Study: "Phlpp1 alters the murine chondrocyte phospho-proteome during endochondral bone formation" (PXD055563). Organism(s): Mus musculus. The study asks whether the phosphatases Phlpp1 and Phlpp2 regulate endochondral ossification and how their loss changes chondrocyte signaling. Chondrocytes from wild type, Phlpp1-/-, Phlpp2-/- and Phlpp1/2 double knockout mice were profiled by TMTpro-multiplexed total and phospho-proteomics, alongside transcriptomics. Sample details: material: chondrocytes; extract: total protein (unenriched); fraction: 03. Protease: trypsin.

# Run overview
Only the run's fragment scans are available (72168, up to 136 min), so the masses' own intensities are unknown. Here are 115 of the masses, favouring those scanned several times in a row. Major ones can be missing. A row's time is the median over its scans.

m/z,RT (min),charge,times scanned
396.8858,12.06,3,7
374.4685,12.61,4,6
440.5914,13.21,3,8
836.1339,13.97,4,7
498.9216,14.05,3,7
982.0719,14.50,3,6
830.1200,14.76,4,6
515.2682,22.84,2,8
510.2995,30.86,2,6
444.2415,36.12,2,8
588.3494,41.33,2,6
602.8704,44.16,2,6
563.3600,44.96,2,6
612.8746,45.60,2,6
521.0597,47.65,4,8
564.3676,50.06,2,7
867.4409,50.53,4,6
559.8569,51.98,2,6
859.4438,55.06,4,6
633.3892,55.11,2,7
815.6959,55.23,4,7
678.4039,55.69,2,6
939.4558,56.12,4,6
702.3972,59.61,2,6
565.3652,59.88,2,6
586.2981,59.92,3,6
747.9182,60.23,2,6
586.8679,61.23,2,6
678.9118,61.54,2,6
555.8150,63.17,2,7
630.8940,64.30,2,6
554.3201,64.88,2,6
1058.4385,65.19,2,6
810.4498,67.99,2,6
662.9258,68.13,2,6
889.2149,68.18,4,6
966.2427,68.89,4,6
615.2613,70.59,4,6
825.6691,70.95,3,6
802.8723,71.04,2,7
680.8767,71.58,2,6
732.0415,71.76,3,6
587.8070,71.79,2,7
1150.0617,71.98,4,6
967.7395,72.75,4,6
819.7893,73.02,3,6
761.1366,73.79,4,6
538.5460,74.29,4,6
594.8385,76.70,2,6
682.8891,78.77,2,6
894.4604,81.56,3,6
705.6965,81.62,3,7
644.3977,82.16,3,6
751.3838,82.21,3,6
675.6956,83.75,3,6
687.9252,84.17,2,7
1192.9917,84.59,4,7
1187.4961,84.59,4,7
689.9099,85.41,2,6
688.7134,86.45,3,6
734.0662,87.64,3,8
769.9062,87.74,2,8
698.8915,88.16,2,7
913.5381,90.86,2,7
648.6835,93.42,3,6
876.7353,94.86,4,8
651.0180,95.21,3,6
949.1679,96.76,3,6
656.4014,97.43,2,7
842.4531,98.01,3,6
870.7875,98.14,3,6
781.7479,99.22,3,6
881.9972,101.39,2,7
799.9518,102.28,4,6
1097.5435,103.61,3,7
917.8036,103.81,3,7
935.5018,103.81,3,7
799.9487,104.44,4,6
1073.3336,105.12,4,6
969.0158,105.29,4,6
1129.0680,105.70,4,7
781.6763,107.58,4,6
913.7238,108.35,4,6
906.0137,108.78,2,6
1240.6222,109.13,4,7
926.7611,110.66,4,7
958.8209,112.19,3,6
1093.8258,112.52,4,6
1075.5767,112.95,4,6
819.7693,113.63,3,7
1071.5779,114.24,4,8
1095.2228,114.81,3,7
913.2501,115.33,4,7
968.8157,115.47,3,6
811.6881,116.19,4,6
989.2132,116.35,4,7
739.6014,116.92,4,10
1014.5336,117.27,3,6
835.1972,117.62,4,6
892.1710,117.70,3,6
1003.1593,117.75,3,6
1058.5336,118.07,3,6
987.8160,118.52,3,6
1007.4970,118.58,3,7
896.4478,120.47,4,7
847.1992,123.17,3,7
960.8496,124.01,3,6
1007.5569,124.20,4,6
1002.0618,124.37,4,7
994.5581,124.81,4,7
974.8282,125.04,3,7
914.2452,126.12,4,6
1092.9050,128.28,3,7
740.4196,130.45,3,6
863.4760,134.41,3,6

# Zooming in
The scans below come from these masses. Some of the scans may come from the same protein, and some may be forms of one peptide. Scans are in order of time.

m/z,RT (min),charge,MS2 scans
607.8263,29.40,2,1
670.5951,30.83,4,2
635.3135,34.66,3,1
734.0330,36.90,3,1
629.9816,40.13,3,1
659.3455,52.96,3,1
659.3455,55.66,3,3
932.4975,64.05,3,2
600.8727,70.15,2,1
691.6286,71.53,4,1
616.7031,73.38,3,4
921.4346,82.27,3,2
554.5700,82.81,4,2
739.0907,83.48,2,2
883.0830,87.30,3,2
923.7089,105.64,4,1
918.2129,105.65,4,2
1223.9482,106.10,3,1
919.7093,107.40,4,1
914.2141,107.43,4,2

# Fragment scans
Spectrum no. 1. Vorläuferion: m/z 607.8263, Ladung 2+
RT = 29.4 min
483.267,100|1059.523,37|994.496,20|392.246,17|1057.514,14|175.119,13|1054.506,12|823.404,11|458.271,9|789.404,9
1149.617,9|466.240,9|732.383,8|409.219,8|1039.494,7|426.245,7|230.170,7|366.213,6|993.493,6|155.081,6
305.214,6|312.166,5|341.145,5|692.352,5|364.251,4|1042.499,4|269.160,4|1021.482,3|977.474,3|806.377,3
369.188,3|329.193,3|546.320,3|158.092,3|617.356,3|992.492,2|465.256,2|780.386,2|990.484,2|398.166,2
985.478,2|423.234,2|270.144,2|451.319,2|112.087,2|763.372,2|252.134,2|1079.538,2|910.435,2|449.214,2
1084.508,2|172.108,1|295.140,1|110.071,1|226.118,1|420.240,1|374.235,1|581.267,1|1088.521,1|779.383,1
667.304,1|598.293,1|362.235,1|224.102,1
Peptide: [TMTpro]-SPGADGPPGR
Posterior probability: 0.99
Also possible: none
Fragment ions: 175.119 [y1], 329.193 [y3], 426.245 [y4], 483.267 [y5], 598.293 [y6], 823.404 [y9], 392.246 [b1], 546.320 [b3], 617.356 [b4], 732.383 [b5], 789.404 [b6], 158.092 [y1-NH3], 312.166 [y3-NH3], 409.219 [y4-NH3], 466.240 [y5-NH3], 581.267 [y6-NH3], 806.377 [y9-NH3], 364.251 [a1], 155.081 [int. PG], 226.118 [int. PGA], 252.134 [int. GPP], 341.145 [int. PGAD], 398.166 [int. PGADG], 112.087 [immonium R-NH3], 305.214 [intact tag]

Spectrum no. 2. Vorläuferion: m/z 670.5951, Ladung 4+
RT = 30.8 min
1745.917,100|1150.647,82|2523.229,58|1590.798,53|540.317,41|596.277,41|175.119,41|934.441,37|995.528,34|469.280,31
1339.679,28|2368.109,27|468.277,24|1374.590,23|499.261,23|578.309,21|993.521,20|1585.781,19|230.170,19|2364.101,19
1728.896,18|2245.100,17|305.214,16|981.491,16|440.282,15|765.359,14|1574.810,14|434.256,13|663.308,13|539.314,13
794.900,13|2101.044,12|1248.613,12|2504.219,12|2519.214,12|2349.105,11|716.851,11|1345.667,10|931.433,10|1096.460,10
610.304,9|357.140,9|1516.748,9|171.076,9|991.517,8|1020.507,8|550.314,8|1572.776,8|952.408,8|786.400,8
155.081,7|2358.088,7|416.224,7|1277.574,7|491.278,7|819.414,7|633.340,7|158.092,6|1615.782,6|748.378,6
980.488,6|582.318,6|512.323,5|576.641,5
Peptide: unknown

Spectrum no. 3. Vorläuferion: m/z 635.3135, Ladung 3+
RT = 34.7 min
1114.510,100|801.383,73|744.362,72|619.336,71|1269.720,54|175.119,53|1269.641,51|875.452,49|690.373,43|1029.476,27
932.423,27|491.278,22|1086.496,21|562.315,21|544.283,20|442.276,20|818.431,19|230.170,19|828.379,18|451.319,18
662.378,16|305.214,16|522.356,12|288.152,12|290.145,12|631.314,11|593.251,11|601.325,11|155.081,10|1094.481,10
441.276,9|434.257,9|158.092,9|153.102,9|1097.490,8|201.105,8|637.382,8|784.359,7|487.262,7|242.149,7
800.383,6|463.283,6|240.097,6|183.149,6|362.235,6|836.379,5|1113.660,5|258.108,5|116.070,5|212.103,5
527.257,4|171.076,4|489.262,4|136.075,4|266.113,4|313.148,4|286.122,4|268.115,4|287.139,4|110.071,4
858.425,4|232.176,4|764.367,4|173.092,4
Peptide: [TMTpro]-GEAGAQGPMGP[Oxidation]SGP[Oxidation]AGAR
Posterior probability: 0.75
Also possible: another sequence or form (confidence 0.25)
Fragment ions: 175.119 [y1], 487.262 [y5], 544.283 [y6], 631.314 [y7], 744.362 [y8], 801.383 [y9], 932.423 [y10], 1029.476 [y11], 1086.496 [y12], 362.235 [b1], 491.278 [b2], 562.315 [b3], 619.336 [b4], 690.373 [b5], 818.431 [b6], 875.452 [b7], 158.092 [y1-NH3], 527.257 [y6-NH3], 784.359 [y9-NH3], 601.325 [b4-H2O], 858.425 [b7-NH3], 463.283 [a2], 662.378 [a5], 155.081 [int. GP], 171.076 [int. GP[Oxidation]], 240.097 [int. EAG-H2O], 258.108 [int. EAG], 286.122 [int. GPM], 313.148 [int. P[Oxidation]AGA], 305.214 [intact tag]

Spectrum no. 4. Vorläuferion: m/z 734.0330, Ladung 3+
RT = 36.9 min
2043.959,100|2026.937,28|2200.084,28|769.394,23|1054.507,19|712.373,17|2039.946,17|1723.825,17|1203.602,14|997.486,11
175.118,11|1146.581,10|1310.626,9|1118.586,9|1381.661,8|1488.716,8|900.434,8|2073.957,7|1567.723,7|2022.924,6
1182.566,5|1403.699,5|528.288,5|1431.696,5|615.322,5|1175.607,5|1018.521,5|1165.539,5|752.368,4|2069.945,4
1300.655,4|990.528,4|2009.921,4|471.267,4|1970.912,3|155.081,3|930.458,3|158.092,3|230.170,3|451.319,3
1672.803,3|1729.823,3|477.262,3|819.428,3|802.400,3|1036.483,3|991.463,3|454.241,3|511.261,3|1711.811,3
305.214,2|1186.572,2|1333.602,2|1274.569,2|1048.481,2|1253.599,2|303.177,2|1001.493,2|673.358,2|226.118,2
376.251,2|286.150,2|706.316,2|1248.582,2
Peptide: [TMTpro]-GDRGEAGAQGPMGPSGPAGAR
Posterior probability: 0.99
Also possible: none
Fragment ions: 175.118 [y1], 303.177 [y3], 471.267 [y5], 528.288 [y6], 615.322 [y7], 712.373 [y8], 769.394 [y9], 900.434 [y10], 997.486 [y11], 1054.507 [y12], 1182.566 [y13], 1253.599 [y14], 1310.626 [y15], 1381.661 [y16], 1567.723 [y18], 1723.825 [y19], 477.262 [b2], 819.428 [b5], 1018.521 [b8], 1146.581 [b9], 1203.602 [b10], 1300.655 [b11], 1431.696 [b12], 1488.716 [b13], 1672.803 [b15], 1729.823 [b16], 158.092 [y1-NH3], 286.150 [y3-NH3], 454.241 [y5-NH3], 511.261 [y6-NH3], 752.368 [y9-NH3], 1165.539 [y13-NH3], 673.358 [b4-NH3], 802.400 [b5-NH3], 930.458 [b7-NH3], 1001.493 [b8-NH3], 1186.572 [b10-NH3], 1711.811 [b16-H2O], 990.528 [a8], 1118.586 [a9], 1175.607 [a10], 1403.699 [a12], 2200.084 [precursor], 155.081 [int. GP], 226.118 [int. GPA], 305.214 [intact tag]

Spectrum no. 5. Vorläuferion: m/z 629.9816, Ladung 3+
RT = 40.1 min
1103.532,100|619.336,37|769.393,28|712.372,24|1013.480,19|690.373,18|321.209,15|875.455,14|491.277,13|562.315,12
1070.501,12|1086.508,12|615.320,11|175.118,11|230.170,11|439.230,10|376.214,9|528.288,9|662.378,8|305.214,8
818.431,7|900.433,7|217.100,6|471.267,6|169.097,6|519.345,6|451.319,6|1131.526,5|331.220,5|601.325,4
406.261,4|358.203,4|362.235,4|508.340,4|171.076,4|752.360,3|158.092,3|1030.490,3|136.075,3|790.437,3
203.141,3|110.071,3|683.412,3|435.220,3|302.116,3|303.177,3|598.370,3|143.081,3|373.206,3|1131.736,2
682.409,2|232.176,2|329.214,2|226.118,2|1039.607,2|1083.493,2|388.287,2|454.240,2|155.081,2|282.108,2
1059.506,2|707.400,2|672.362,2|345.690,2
Compared with scan 4, the neutral mass is about 312.15 Da lighter. Shared peaks include scan 4's y1, y3, y5, y6, y7, y8 and y9.
Peptide: [TMTpro]-GEAGAQGPM[Oxidation]GPSGPAGAR
Posterior probability: 0.95
Also possible: none
Fragment ions: 175.118 [y1], 303.177 [y3], 471.267 [y5], 528.288 [y6], 615.320 [y7], 712.372 [y8], 769.393 [y9], 1013.480 [y11], 1070.501 [y12], 362.235 [b1], 491.277 [b2], 562.315 [b3], 619.336 [b4], 690.373 [b5], 818.431 [b6], 875.455 [b7], 158.092 [y1-NH3], 454.240 [y5-NH3], 601.325 [b4-H2O], 672.362 [b5-H2O], 662.378 [a5], 790.437 [a6], 155.081 [int. GP], 169.097 [int. PA], 226.118 [int. GPA], 302.116 [int. GPM[Oxidation]], 305.214 [intact tag]

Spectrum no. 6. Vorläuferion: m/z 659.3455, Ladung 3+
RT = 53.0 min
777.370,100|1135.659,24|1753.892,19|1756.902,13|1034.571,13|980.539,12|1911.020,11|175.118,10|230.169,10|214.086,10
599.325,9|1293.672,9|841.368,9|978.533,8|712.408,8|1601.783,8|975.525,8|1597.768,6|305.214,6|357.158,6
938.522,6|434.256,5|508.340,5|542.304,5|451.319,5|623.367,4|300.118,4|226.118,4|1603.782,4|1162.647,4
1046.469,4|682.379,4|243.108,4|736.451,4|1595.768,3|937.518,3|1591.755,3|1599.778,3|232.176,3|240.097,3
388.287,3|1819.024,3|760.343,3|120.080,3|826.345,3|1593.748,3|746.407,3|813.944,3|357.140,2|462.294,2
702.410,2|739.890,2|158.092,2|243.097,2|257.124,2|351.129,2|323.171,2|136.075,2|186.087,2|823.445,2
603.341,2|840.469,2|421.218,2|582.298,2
Peptide: [TMTpro]-EK[TMTpro]GPDPMQYM[Oxidation]R
Posterior probability: 0.95
Also possible: none
Fragment ions: 175.118 [y1], 841.368 [y6], 434.256 [b1], 462.294 [b3(2+)], 1135.659 [b5], 682.379 [b7(2+)], 746.407 [b8(2+)], 158.092 [y1-NH3], 421.218 [y3-CH4SO], 777.370 [y6-CH4SO], 1046.469 [y9-CH4SO], 136.075 [immonium Y], 305.214 [intact tag]

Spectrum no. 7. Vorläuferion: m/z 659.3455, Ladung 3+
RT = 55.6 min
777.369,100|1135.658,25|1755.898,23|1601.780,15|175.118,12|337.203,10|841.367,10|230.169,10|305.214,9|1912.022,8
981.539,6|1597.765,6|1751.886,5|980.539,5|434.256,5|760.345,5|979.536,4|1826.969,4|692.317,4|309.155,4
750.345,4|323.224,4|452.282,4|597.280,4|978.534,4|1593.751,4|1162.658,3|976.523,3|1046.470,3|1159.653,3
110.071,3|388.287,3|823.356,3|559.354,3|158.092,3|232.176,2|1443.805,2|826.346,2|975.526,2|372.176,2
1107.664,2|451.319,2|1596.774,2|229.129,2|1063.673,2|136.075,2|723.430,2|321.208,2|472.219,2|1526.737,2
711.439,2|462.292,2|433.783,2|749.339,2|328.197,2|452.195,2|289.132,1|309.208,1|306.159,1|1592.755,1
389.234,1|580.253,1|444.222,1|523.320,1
Same precursor as scan 6, but 3 min later. A modification may sit on another residue here, which would move the fragments between the two sites. Shared peaks include that scan's b1, b3(2+), b5, y1 and y6.
Peptide: [TMTpro]-EK[TMTpro]GPDPM[Oxidation]QYMR
Posterior probability: 0.99
Also possible: none
Fragment ions: 175.118 [y1], 306.159 [y2], 597.280 [y4], 841.367 [y6], 434.256 [b1], 433.783 [b2(2+)], 462.292 [b3(2+)], 1135.658 [b5], 158.092 [y1-NH3], 289.132 [y2-NH3], 452.195 [y3-NH3], 580.253 [y4-NH3], 777.369 [y6-CH4SO], 1046.470 [y9-CH4SO], 1443.805 [b8-CH4SO], 1107.664 [a5], 136.075 [immonium Y], 305.214 [intact tag]

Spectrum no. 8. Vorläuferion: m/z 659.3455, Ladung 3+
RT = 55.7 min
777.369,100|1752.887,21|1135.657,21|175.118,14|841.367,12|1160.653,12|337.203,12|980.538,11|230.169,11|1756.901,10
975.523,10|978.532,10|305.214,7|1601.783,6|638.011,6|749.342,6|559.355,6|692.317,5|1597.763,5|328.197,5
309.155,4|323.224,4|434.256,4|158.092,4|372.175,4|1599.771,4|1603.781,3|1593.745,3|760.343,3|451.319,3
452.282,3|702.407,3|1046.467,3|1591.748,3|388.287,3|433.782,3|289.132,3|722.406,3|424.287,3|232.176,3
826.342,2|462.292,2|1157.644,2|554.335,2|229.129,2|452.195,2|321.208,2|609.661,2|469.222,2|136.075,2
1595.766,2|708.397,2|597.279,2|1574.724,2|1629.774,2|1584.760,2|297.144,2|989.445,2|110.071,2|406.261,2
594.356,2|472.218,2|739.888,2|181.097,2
The same precursor as scan 6, but 3 min later. A modification may sit on another residue here, which would move the fragments between the two sites. Recurring here: scan 6's b1, b3(2+), b5, y1 and y6.
Peptide: [TMTpro]-EK[TMTpro]GPDPM[Oxidation]QYMR
Posterior probability: 0.99
Also possible: none
Fragment ions: 175.118 [y1], 469.222 [y3], 597.279 [y4], 841.367 [y6], 434.256 [b1], 433.782 [b2(2+)], 462.292 [b3(2+)], 1135.657 [b5], 158.092 [y1-NH3], 289.132 [y2-NH3], 452.195 [y3-NH3], 777.369 [y6-CH4SO], 989.445 [y8-CH4SO], 1046.467 [y9-CH4SO], 406.261 [a1], 638.011 [precursor-CH4SO(3+)], 136.075 [immonium Y], 305.214 [intact tag]

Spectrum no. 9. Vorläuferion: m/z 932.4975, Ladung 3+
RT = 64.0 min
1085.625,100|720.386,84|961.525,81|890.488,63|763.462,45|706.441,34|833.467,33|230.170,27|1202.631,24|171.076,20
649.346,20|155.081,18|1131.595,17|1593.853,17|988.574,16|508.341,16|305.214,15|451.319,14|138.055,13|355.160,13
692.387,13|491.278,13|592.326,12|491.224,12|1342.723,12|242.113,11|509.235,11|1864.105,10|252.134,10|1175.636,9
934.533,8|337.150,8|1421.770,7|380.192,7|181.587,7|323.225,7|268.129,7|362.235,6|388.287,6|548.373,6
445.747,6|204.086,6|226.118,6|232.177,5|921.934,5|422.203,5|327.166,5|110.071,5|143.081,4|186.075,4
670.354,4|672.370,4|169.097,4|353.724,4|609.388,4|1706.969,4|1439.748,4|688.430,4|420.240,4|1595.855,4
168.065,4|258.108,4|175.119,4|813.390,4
Peptide: [TMTpro]-GETGALGAP[Oxidation]GAPGPP[Oxidation]GSPGPAGPTGK[TMTpro]
Posterior probability: 0.70
Also possible: another sequence or form (confidence 0.30)
Fragment ions: 451.319 [y1], 508.341 [y2], 609.388 [y3], 706.441 [y4], 353.724 [y4(2+)], 763.462 [y5], 988.574 [y8], 1085.625 [y9], 1342.723 [y12], 1593.853 [y15], 362.235 [b1], 491.278 [b2], 592.326 [b3], 649.346 [b4], 720.386 [b5], 833.467 [b6], 890.488 [b7], 961.525 [b8], 1131.595 [b10], 1202.631 [b11], 688.430 [y4-H2O], 1421.770 [y13-H2O], 692.387 [a5], 143.081 [int. P[Oxidation]G-CO], 155.081 [int. PG], 169.097 [int. AP], 171.076 [int. P[Oxidation]G], 226.118 [int. GAP], 242.113 [int. GAP[Oxidation]], 252.134 [int. PGP], 258.108 [int. P[Oxidation]GS], 268.129 [int. GPP[Oxidation]], 327.166 [int. AGPT], 355.160 [int. PP[Oxidation]GS], 380.192 [int. PGPAG], 422.203 [int. PGPP[Oxidation]G], 509.235 [int. PGPP[Oxidation]GS], 305.214 [intact tag]

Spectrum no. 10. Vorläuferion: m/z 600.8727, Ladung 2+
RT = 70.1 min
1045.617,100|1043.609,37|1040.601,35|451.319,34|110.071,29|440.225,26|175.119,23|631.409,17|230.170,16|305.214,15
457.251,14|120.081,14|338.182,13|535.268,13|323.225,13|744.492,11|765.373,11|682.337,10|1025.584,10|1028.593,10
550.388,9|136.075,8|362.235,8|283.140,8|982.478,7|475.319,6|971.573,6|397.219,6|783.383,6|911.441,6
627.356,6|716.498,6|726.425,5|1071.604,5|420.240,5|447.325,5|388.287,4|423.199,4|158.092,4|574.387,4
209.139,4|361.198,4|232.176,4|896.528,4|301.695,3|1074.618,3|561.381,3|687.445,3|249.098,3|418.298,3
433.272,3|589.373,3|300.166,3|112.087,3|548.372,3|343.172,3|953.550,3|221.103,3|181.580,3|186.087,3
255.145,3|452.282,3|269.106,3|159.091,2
Peptide: [TMTpro]-GIVGLPGQR
Posterior probability: 0.99
Also possible: none
Fragment ions: 175.119 [y1], 457.251 [y4], 627.356 [y6], 726.425 [y7], 362.235 [b1], 475.319 [b2], 574.387 [b3], 631.409 [b4], 744.492 [b5], 158.092 [y1-NH3], 343.172 [y3-NH3], 440.225 [y4-NH3], 447.325 [a2], 716.498 [a5], 283.140 [int. PGQ], 112.087 [immonium R-NH3], 305.214 [intact tag]
Probably mixed in: [TMTpro]-DDFTQAMHVK[TMTpro], charge 3, m/z 600.66; its peaks: 451.319 [y1], 535.268 [b2], 550.388 [y2], 682.337 [b3], 687.445 [y3], 783.383 [b4], 911.441 [b5], 982.478 [b6]

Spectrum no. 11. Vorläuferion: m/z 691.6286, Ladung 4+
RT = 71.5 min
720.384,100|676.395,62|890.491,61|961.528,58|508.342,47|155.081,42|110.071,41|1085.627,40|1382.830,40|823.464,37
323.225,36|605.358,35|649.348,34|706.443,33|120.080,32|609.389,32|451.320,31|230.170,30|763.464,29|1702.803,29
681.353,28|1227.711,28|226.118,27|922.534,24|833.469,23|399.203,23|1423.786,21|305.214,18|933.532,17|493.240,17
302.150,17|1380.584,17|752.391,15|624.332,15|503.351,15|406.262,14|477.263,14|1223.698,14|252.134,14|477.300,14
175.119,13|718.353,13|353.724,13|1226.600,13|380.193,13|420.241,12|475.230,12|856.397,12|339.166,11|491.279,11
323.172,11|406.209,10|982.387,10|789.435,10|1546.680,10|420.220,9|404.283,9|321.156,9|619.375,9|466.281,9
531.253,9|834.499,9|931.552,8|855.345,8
Peptide: [TMTpro]-GETGALGAPGAPGPPGSPGPAGPTGK[TMTpro]
Posterior probability: 0.99
Also possible: none
Fragment ions: 451.320 [y1], 508.342 [y2], 609.389 [y3], 706.443 [y4], 353.724 [y4(2+)], 763.464 [y5], 834.499 [y6], 931.552 [y7], 466.281 [y7(2+)], 1085.627 [y9], 1423.786 [y13], 789.435 [y15(2+)], 491.279 [b2], 649.348 [b4], 720.384 [b5], 833.469 [b6], 890.491 [b7], 961.528 [b8], 933.532 [a8], 226.118 [int. GAP], 252.134 [int. PGP], 323.172 [int. PGAP], 339.166 [int. PPGS], 380.193 [int. PGAPG], 406.209 [int. PGPPG], 493.240 [int. PGPPGS], 305.214 [intact tag]

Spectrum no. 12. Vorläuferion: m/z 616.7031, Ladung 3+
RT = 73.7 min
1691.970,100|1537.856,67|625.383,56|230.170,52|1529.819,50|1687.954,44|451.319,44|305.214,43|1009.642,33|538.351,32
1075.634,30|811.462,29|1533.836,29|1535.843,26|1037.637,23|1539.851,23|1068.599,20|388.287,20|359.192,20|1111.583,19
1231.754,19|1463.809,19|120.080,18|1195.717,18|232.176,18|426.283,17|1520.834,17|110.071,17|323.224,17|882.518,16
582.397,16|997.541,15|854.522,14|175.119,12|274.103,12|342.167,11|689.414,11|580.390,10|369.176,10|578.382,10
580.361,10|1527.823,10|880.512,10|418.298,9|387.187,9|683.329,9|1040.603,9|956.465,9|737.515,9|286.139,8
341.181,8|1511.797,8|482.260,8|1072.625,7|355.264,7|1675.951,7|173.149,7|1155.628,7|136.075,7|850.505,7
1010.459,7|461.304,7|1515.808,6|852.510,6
Peptide: [TMTpro]-K[TMTpro]NWWSSK[TMTpro]
Posterior probability: 0.99
Also possible: none
Fragment ions: 451.319 [y1], 538.351 [y2], 625.383 [y3], 811.462 [y4], 997.541 [y5], 1111.583 [y6], 737.515 [b1], 426.283 [b2(2+)], 1037.637 [b3], 1009.642 [a3], 305.214 [intact tag]

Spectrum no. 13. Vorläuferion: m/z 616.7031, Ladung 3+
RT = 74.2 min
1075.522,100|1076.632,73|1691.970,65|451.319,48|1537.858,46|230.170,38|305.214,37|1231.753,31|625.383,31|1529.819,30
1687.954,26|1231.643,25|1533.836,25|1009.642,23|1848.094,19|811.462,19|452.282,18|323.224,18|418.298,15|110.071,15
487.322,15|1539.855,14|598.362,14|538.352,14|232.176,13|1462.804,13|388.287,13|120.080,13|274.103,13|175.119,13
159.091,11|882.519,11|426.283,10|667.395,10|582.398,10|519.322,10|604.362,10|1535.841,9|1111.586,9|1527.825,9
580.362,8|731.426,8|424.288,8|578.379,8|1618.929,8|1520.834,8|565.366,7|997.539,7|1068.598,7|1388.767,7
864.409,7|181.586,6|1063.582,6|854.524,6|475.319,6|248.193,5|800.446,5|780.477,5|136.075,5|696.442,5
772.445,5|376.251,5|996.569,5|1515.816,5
The same precursor as scan 12. Recurring here: that scan's b2(2+), y1, y2, y3, y4, y5 and y6.
Peptide: [TMTpro]-K[TMTpro]NWWSSK[TMTpro]
Posterior probability: 0.99
Also possible: none
Fragment ions: 451.319 [y1], 538.352 [y2], 625.383 [y3], 811.462 [y4], 997.539 [y5], 1111.586 [y6], 426.283 [b2(2+)], 519.322 [b3(2+)], 1009.642 [a3], 1848.094 [precursor], 159.091 [immonium W], 305.214 [intact tag]

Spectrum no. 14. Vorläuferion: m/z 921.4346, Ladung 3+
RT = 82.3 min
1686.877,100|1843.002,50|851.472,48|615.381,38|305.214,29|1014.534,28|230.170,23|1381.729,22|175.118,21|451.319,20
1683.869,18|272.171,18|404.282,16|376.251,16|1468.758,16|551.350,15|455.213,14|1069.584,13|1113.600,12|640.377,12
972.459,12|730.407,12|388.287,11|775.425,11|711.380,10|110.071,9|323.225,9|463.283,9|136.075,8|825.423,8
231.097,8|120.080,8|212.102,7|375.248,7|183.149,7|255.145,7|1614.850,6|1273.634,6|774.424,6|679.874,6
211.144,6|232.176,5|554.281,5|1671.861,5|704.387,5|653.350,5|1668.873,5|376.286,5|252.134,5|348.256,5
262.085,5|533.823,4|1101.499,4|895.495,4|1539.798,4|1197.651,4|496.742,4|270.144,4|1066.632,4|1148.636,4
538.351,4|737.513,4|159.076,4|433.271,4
Peptide: [TMTpro]-VFC[Carbamidomethyl]NM[Oxidation]ETGETC[Carbamidomethyl]VYPNPATVPR
Posterior probability: 0.99
Also possible: none
Fragment ions: 175.118 [y1], 272.171 [y2], 640.377 [y6], 851.472 [y8], 1014.534 [y9], 1113.600 [y10], 1273.634 [y11], 404.282 [b1], 551.350 [b2], 711.380 [b3], 825.423 [b4], 972.459 [b5], 1101.499 [b6], 255.145 [y2-NH3], 376.286 [a1], 252.134 [int. PAT-H2O], 270.144 [int. PAT], 120.080 [immonium F], 136.075 [immonium Y], 305.214 [intact tag]

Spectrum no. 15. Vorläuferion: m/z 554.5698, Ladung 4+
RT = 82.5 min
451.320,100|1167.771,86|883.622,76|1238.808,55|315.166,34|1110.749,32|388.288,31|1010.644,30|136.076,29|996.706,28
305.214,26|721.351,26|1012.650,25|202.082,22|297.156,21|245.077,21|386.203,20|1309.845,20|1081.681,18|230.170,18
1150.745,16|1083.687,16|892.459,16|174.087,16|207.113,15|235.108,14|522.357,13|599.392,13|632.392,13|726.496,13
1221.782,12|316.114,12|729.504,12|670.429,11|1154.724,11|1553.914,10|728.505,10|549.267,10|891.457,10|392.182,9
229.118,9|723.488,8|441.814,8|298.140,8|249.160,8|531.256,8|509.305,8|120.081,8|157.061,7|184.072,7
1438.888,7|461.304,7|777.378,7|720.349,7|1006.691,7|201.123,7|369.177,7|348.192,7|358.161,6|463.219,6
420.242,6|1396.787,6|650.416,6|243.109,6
Peptide: NSIAYLDEAAGNLK[TMTpro]K[TMTpro]
Posterior probability: 0.99
Also possible: none
Fragment ions: 451.320 [y1], 883.622 [y2], 996.706 [y3], 1110.749 [y4], 1167.771 [y5], 1238.808 [y6], 1309.845 [y7], 1438.888 [y8], 1553.914 [y9], 202.082 [b2], 315.166 [b3], 386.203 [b4], 549.267 [b5], 777.378 [b7], 1150.745 [y5-NH3], 1221.782 [y6-NH3], 184.072 [b2-H2O], 297.156 [b3-H2O], 298.140 [b3-NH3], 369.177 [b4-NH3], 531.256 [b5-H2O], 174.087 [a2], 201.123 [int. SI], 207.113 [int. AY-CO], 229.118 [int. LD], 235.108 [int. AY], 243.109 [int. AGN], 245.077 [int. DE], 316.114 [int. DEA], 348.192 [int. IAY], 358.161 [int. LDE], 392.182 [int. YLD], 463.219 [int. AYLD], 136.076 [immonium Y], 305.214 [intact tag]

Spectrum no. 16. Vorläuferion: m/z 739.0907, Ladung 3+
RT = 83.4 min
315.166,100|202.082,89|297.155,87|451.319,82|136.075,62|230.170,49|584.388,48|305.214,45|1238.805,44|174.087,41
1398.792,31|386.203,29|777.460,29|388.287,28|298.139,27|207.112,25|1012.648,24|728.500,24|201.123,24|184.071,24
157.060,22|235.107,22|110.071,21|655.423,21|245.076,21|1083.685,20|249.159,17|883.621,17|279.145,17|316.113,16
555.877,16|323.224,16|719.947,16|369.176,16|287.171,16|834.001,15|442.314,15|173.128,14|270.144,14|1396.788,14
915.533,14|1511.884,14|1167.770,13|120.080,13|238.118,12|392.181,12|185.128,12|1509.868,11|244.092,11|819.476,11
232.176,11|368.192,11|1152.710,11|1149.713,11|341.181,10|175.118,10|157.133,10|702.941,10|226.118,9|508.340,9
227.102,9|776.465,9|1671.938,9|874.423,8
The same neutral mass as scan 15, at another charge. Shared peaks include scan 15's b2, b3, b4, y1, y2, y5 and y6.
Peptide: NSIAYLDEAAGNLK[TMTpro]K[TMTpro]
Posterior probability: 0.99
Also possible: none
Fragment ions: 451.319 [y1], 883.621 [y2], 442.314 [y2(2+)], 555.877 [y4(2+)], 1167.770 [y5], 584.388 [y5(2+)], 1238.805 [y6], 655.423 [y7(2+)], 719.947 [y8(2+)], 777.460 [y9(2+)], 834.001 [y10(2+)], 915.533 [y11(2+)], 202.082 [b2], 315.166 [b3], 386.203 [b4], 184.071 [b2-H2O], 297.155 [b3-H2O], 298.139 [b3-NH3], 368.192 [b4-H2O], 369.176 [b4-NH3], 174.087 [a2], 287.171 [a3], 157.133 [int. IA-CO], 173.128 [int. SI-CO], 185.128 [int. IA], 201.123 [int. SI], 207.112 [int. AY-CO], 235.107 [int. AY], 245.076 [int. DE], 316.113 [int. DEA], 392.181 [int. YLD], 136.075 [immonium Y], 305.214 [intact tag]

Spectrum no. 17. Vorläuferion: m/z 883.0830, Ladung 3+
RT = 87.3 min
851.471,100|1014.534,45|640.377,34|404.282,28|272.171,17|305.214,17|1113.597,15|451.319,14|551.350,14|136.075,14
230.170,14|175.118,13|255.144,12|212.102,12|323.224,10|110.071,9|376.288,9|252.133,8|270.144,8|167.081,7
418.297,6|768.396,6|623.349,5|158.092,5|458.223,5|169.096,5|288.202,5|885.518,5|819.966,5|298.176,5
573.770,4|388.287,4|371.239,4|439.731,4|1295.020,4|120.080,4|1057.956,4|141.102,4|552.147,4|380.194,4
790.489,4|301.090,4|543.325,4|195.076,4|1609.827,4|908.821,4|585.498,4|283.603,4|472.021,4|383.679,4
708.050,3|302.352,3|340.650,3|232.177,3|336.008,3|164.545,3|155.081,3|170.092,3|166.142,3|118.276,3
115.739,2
Compared with scan 14, the neutral mass is about 115.05 Da lighter. Shared peaks include scan 14's y1, y2, y6, y8, y9 and y10.
Peptide: [TMTpro]-FC[Carbamidomethyl]NMETGETC[Carbamidomethyl]VYPNPATVPR
Posterior probability: 0.90
Also possible: none
Fragment ions: 175.118 [y1], 272.171 [y2], 371.239 [y3], 543.325 [y5], 640.377 [y6], 851.471 [y8], 1014.534 [y9], 1113.597 [y10], 158.092 [y1-NH3], 255.144 [y2-NH3], 623.349 [y6-NH3], 141.102 [int. PA-CO], 169.096 [int. PA], 212.102 [int. PN], 252.133 [int. PAT-H2O], 270.144 [int. PAT], 298.176 [int. TVP], 380.194 [int. PNPA], 120.080 [immonium F], 136.075 [immonium Y], 305.214 [intact tag]

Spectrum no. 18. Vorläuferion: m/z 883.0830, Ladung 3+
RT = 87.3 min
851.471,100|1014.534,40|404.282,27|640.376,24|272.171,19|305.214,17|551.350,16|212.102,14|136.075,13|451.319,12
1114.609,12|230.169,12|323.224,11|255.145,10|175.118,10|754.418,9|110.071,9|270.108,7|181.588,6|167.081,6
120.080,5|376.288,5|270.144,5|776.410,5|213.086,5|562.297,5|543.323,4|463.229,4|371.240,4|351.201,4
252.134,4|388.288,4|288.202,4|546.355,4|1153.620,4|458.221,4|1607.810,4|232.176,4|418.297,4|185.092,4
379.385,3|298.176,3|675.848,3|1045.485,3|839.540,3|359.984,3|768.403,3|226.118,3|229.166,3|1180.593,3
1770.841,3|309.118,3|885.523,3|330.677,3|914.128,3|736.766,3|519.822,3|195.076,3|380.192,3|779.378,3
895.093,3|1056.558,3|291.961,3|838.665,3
The same precursor as scan 17 and at about the same time. Recurring here: that scan's y1, y2, y3, y5, y6, y8 and y9.
Peptide: [TMTpro]-FC[Carbamidomethyl]NMETGETC[Carbamidomethyl]VYPNPATVPR
Posterior probability: 0.90
Also possible: none
Fragment ions: 175.118 [y1], 272.171 [y2], 371.240 [y3], 543.323 [y5], 640.376 [y6], 754.418 [y7], 851.471 [y8], 1014.534 [y9], 255.145 [y2-NH3], 212.102 [int. PN], 252.134 [int. PAT-H2O], 270.144 [int. PAT], 298.176 [int. TVP], 380.192 [int. PNPA], 120.080 [immonium F], 136.075 [immonium Y], 305.214 [intact tag]

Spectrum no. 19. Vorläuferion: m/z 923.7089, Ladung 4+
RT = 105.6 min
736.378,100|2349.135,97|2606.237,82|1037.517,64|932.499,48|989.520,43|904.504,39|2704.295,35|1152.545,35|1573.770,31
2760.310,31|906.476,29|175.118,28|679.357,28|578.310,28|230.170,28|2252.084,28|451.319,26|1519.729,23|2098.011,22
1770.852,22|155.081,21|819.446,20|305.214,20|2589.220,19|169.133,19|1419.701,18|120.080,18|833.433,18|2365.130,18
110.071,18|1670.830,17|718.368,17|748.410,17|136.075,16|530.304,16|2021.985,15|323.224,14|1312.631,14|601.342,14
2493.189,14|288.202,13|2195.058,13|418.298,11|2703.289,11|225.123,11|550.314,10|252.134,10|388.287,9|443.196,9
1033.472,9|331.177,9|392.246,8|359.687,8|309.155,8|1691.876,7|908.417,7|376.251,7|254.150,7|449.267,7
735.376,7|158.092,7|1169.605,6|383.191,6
Peptide: [TMTpro]-SGETGPVGPP[Oxidation]GSPGPPGPPGPPGPGIDMSAFAGLGQR + a sodium ion in place of a proton (+21.982 Da) (site open)
Posterior probability: 0.15
Also possible: [TMTpro]-SGETGPVGPPGSP[Oxidation]GPPGPPGPPGPGIDMSAFAGLGQR with a sodium ion in place of a proton (+21.982 Da); the site is not settled (confidence 0.10); another sequence or form (confidence 0.75)
Localization is not certain.
Fragment ions, assuming the first: 175.118 [y1], 530.304 [y5], 601.342 [y6], 748.410 [y7], 819.446 [y8], 906.476 [y9], 1037.517 [y10], 2098.011 [y22], 2195.058 [y23], 2252.084 [y24], 2349.135 [y25], 2493.189 [y27], 2606.237 [y28], 2703.289 [y29], 2760.310 [y30], 392.246 [b1], 449.267 [b2], 578.310 [b3], 679.357 [b4], 736.378 [b5], 833.433 [b6], 932.499 [b7], 989.520 [b8], 158.092 [y1-NH3], 2589.220 [y28-NH3], 718.368 [b5-H2O], 550.314 [a3], 904.504 [a7], 155.081 [int. GP], 252.134 [int. PGP], 254.150 [int. GPV], 309.155 [int. GPPG], 120.080 [immonium F], 305.214 [intact tag]

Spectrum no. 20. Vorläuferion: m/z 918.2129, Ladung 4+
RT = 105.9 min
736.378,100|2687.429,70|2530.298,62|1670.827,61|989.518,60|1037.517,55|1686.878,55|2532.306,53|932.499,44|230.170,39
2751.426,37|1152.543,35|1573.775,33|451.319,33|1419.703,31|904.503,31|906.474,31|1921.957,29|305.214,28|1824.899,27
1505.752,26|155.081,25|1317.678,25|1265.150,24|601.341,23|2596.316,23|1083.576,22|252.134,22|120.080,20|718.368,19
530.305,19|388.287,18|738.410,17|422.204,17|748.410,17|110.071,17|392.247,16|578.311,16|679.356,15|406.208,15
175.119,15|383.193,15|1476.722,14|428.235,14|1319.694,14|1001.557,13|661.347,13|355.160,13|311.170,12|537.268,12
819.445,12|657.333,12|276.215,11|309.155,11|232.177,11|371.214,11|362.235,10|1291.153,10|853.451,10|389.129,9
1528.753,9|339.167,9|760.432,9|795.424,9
Peptide: [TMTpro]-SGETGPVGPP[Oxidation]GSPGPPGPPGPPGPGIDMSAFAGLGQR
Posterior probability: 0.30
Also possible: [TMTpro]-SGETGPVGPPGSP[Oxidation]GPPGPPGPPGPGIDMSAFAGLGQR (confidence 0.30); [TMTpro]-SGETGPVGPPGSPGPP[Oxidation]GPPGPPGPGIDMSAFAGLGQR (confidence 0.30)
Localization is not certain.
Fragment ions, assuming the first: 175.119 [y1], 530.305 [y5], 601.341 [y6], 748.410 [y7], 819.445 [y8], 906.474 [y9], 1037.517 [y10], 1152.543 [y11], 1419.703 [y14], 1476.722 [y15], 1573.775 [y16], 1670.827 [y17], 1824.899 [y19], 1921.957 [y20], 392.247 [b1], 578.311 [b3], 679.356 [b4], 736.378 [b5], 932.499 [b7], 989.518 [b8], 661.347 [b4-H2O], 718.368 [b5-H2O], 904.503 [a7], 155.081 [int. GP], 252.134 [int. PGP], 309.155 [int. GPPG], 311.170 [int. GPVG], 339.167 [int. SPGP], 355.160 [int. PP[Oxidation]GS], 383.193 [int. PGID], 406.208 [int. PGPPG], 537.268 [int. PGPGID], 120.080 [immonium F], 305.214 [intact tag]

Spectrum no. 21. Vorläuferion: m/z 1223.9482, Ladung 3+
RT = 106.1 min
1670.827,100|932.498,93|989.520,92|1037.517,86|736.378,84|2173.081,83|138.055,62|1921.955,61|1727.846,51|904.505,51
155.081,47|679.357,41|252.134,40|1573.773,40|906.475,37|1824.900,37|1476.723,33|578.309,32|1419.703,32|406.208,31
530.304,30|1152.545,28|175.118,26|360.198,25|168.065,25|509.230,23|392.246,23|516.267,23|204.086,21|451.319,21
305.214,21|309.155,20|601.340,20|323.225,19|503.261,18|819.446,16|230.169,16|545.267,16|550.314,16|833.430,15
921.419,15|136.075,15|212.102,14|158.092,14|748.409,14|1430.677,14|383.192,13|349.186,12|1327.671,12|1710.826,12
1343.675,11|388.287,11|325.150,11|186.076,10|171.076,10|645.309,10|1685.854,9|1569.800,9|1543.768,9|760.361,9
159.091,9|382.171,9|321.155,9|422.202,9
Peptide: [TMTpro]-SGETGPVGPP[Oxidation]GSPGPPGPPGPPGPGIDMSAFAGLGQR
Posterior probability: 0.50
Also possible: [TMTpro]-SGETGPVGPPGSP[Oxidation]GPPGPPGPPGPGIDMSAFAGLGQR (confidence 0.30); [TMTpro]-SGETGPVGPPGSPGPP[Oxidation]GPPGPPGPGIDMSAFAGLGQR (confidence 0.15)
Localization is not certain.
Fragment ions, assuming the first: 175.118 [y1], 360.198 [y3], 530.304 [y5], 601.340 [y6], 748.409 [y7], 819.446 [y8], 906.475 [y9], 1037.517 [y10], 1152.545 [y11], 1419.703 [y14], 1476.723 [y15], 1573.773 [y16], 1670.827 [y17], 1727.846 [y18], 1824.900 [y19], 1921.955 [y20], 2173.081 [y23], 392.246 [b1], 578.309 [b3], 679.357 [b4], 736.378 [b5], 833.430 [b6], 932.498 [b7], 989.520 [b8], 1343.675 [b12], 158.092 [y1-NH3], 1710.826 [y18-NH3], 550.314 [a3], 904.505 [a7], 155.081 [int. GP], 171.076 [int. P[Oxidation]G], 212.102 [int. GPG], 252.134 [int. PGP], 309.155 [int. GPPG], 325.150 [int. GPP[Oxidation]G], 349.186 [int. PGPP], 383.192 [int. PGID], 406.208 [int. PGPPG], 503.261 [int. PGPPGP], 305.214 [intact tag]

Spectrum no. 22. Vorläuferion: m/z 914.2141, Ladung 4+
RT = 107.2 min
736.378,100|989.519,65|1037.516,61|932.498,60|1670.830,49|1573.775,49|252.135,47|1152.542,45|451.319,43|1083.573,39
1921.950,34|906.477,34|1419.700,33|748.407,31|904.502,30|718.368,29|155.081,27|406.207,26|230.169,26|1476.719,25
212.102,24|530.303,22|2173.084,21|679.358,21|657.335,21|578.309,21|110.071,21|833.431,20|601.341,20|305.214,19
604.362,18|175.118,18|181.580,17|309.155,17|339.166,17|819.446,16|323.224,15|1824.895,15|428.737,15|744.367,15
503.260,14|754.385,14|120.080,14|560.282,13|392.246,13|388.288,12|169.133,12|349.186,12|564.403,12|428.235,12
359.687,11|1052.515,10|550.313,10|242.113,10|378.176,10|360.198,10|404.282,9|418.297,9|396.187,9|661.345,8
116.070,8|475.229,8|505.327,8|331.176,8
Peptide: [TMTpro]-SGETGPVGPPGSPGPPGPPGPPGPGIDMSAFAGLGQR
Posterior probability: 0.99
Also possible: none
Fragment ions: 175.118 [y1], 360.198 [y3], 530.303 [y5], 601.341 [y6], 748.407 [y7], 819.446 [y8], 906.477 [y9], 1037.516 [y10], 1152.542 [y11], 1419.700 [y14], 1476.719 [y15], 1573.775 [y16], 1670.830 [y17], 1824.895 [y19], 1921.950 [y20], 2173.084 [y23], 392.246 [b1], 578.309 [b3], 679.358 [b4], 736.378 [b5], 833.431 [b6], 932.498 [b7], 989.519 [b8], 661.345 [b4-H2O], 718.368 [b5-H2O], 550.313 [a3], 904.502 [a7], 155.081 [int. GP], 212.102 [int. GPG], 242.113 [int. PGS], 252.135 [int. GPP], 309.155 [int. GPPG], 339.166 [int. PPGS], 349.186 [int. PGPP], 396.187 [int. PGSPG], 406.207 [int. PGPPG], 503.260 [int. PGPPGP], 120.080 [immonium F], 305.214 [intact tag]

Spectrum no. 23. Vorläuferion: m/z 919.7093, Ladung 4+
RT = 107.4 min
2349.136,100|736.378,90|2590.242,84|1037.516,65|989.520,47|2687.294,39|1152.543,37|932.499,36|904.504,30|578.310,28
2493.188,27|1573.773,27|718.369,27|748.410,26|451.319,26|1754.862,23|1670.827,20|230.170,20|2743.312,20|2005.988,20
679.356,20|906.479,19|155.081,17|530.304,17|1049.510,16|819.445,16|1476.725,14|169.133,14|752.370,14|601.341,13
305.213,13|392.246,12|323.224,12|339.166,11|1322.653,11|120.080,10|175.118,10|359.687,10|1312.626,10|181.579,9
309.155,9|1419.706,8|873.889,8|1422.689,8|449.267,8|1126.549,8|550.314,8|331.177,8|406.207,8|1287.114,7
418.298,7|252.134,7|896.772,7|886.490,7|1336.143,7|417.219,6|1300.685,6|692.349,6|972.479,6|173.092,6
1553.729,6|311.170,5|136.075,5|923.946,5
Peptide: unknown

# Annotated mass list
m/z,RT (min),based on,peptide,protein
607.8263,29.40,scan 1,[TMTpro]-SPGADGPPGR,Col2a1
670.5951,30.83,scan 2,unknown,-
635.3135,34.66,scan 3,[TMTpro]-GEAGAQGPMGP[Oxidation]SGP[Oxidation]AGAR (uncertain),"Col2a1, if the peptide is right"
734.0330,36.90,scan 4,[TMTpro]-GDRGEAGAQGPMGPSGPAGAR,Col2a1
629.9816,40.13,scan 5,[TMTpro]-GEAGAQGPM[Oxidation]GPSGPAGAR,Col2a1
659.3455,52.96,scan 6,[TMTpro]-EK[TMTpro]GPDPMQYM[Oxidation]R,Col2a1
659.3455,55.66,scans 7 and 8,[TMTpro]-EK[TMTpro]GPDPM[Oxidation]QYMR,Col2a1
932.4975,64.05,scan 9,[TMTpro]-GETGALGAP[Oxidation]GAPGPP[Oxidation]GSPGPAGPTGK[TMTpro] (uncertain),"Col2a1, if the peptide is right"
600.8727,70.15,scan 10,[TMTpro]-GIVGLPGQR,Col2a1
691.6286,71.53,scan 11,[TMTpro]-GETGALGAPGAPGPPGSPGPAGPTGK[TMTpro],Col2a1
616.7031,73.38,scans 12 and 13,[TMTpro]-K[TMTpro]NWWSSK[TMTpro],Col2a1
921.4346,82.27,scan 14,[TMTpro]-VFC[Carbamidomethyl]NM[Oxidation]ETGETC[Carbamidomethyl]VYPNPATVPR,Col2a1
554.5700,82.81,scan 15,NSIAYLDEAAGNLK[TMTpro]K[TMTpro],Col2a1
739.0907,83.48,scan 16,NSIAYLDEAAGNLK[TMTpro]K[TMTpro],Col2a1
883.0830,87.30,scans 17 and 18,[TMTpro]-FC[Carbamidomethyl]NMETGETC[Carbamidomethyl]VYPNPATVPR,Col2a1
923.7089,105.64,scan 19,[TMTpro]-SGETGPVGPP[Oxidation]GSPGPPGPPGPPGPGIDMSAFAGLGQR with a sodium ion in place of a proton (+21.982 Da); the site is not settled (only a guess),"Col2a1, if the peptide is right"
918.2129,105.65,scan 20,[TMTpro]-SGETGPVGPP[Oxidation]GSPGPPGPPGPPGPGIDMSAFAGLGQR (site uncertain),Col2a1
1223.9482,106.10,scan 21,[TMTpro]-SGETGPVGPP[Oxidation]GSPGPPGPPGPPGPGIDMSAFAGLGQR (site uncertain),Col2a1
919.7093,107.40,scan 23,unknown,-
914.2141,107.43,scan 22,[TMTpro]-SGETGPVGPPGSPGPPGPPGPPGPGIDMSAFAGLGQR,Col2a1

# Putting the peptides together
- Scans 1, 4, 5, 6, 7, 8, 10, 11, 12, 13, 14, 15, 16, 17, 18, 20, 21 and 22: 11 peptides of Collagen alpha-1(II) chain (Col2a1, P28481). These scans cover residues 981-989, 1039-1048, 1059-1084, 1086-1106, 1193-1240, 1313-1340 and 1395-1409 of its 1487 residues. Scans 3, 9 and 19 may belong here too.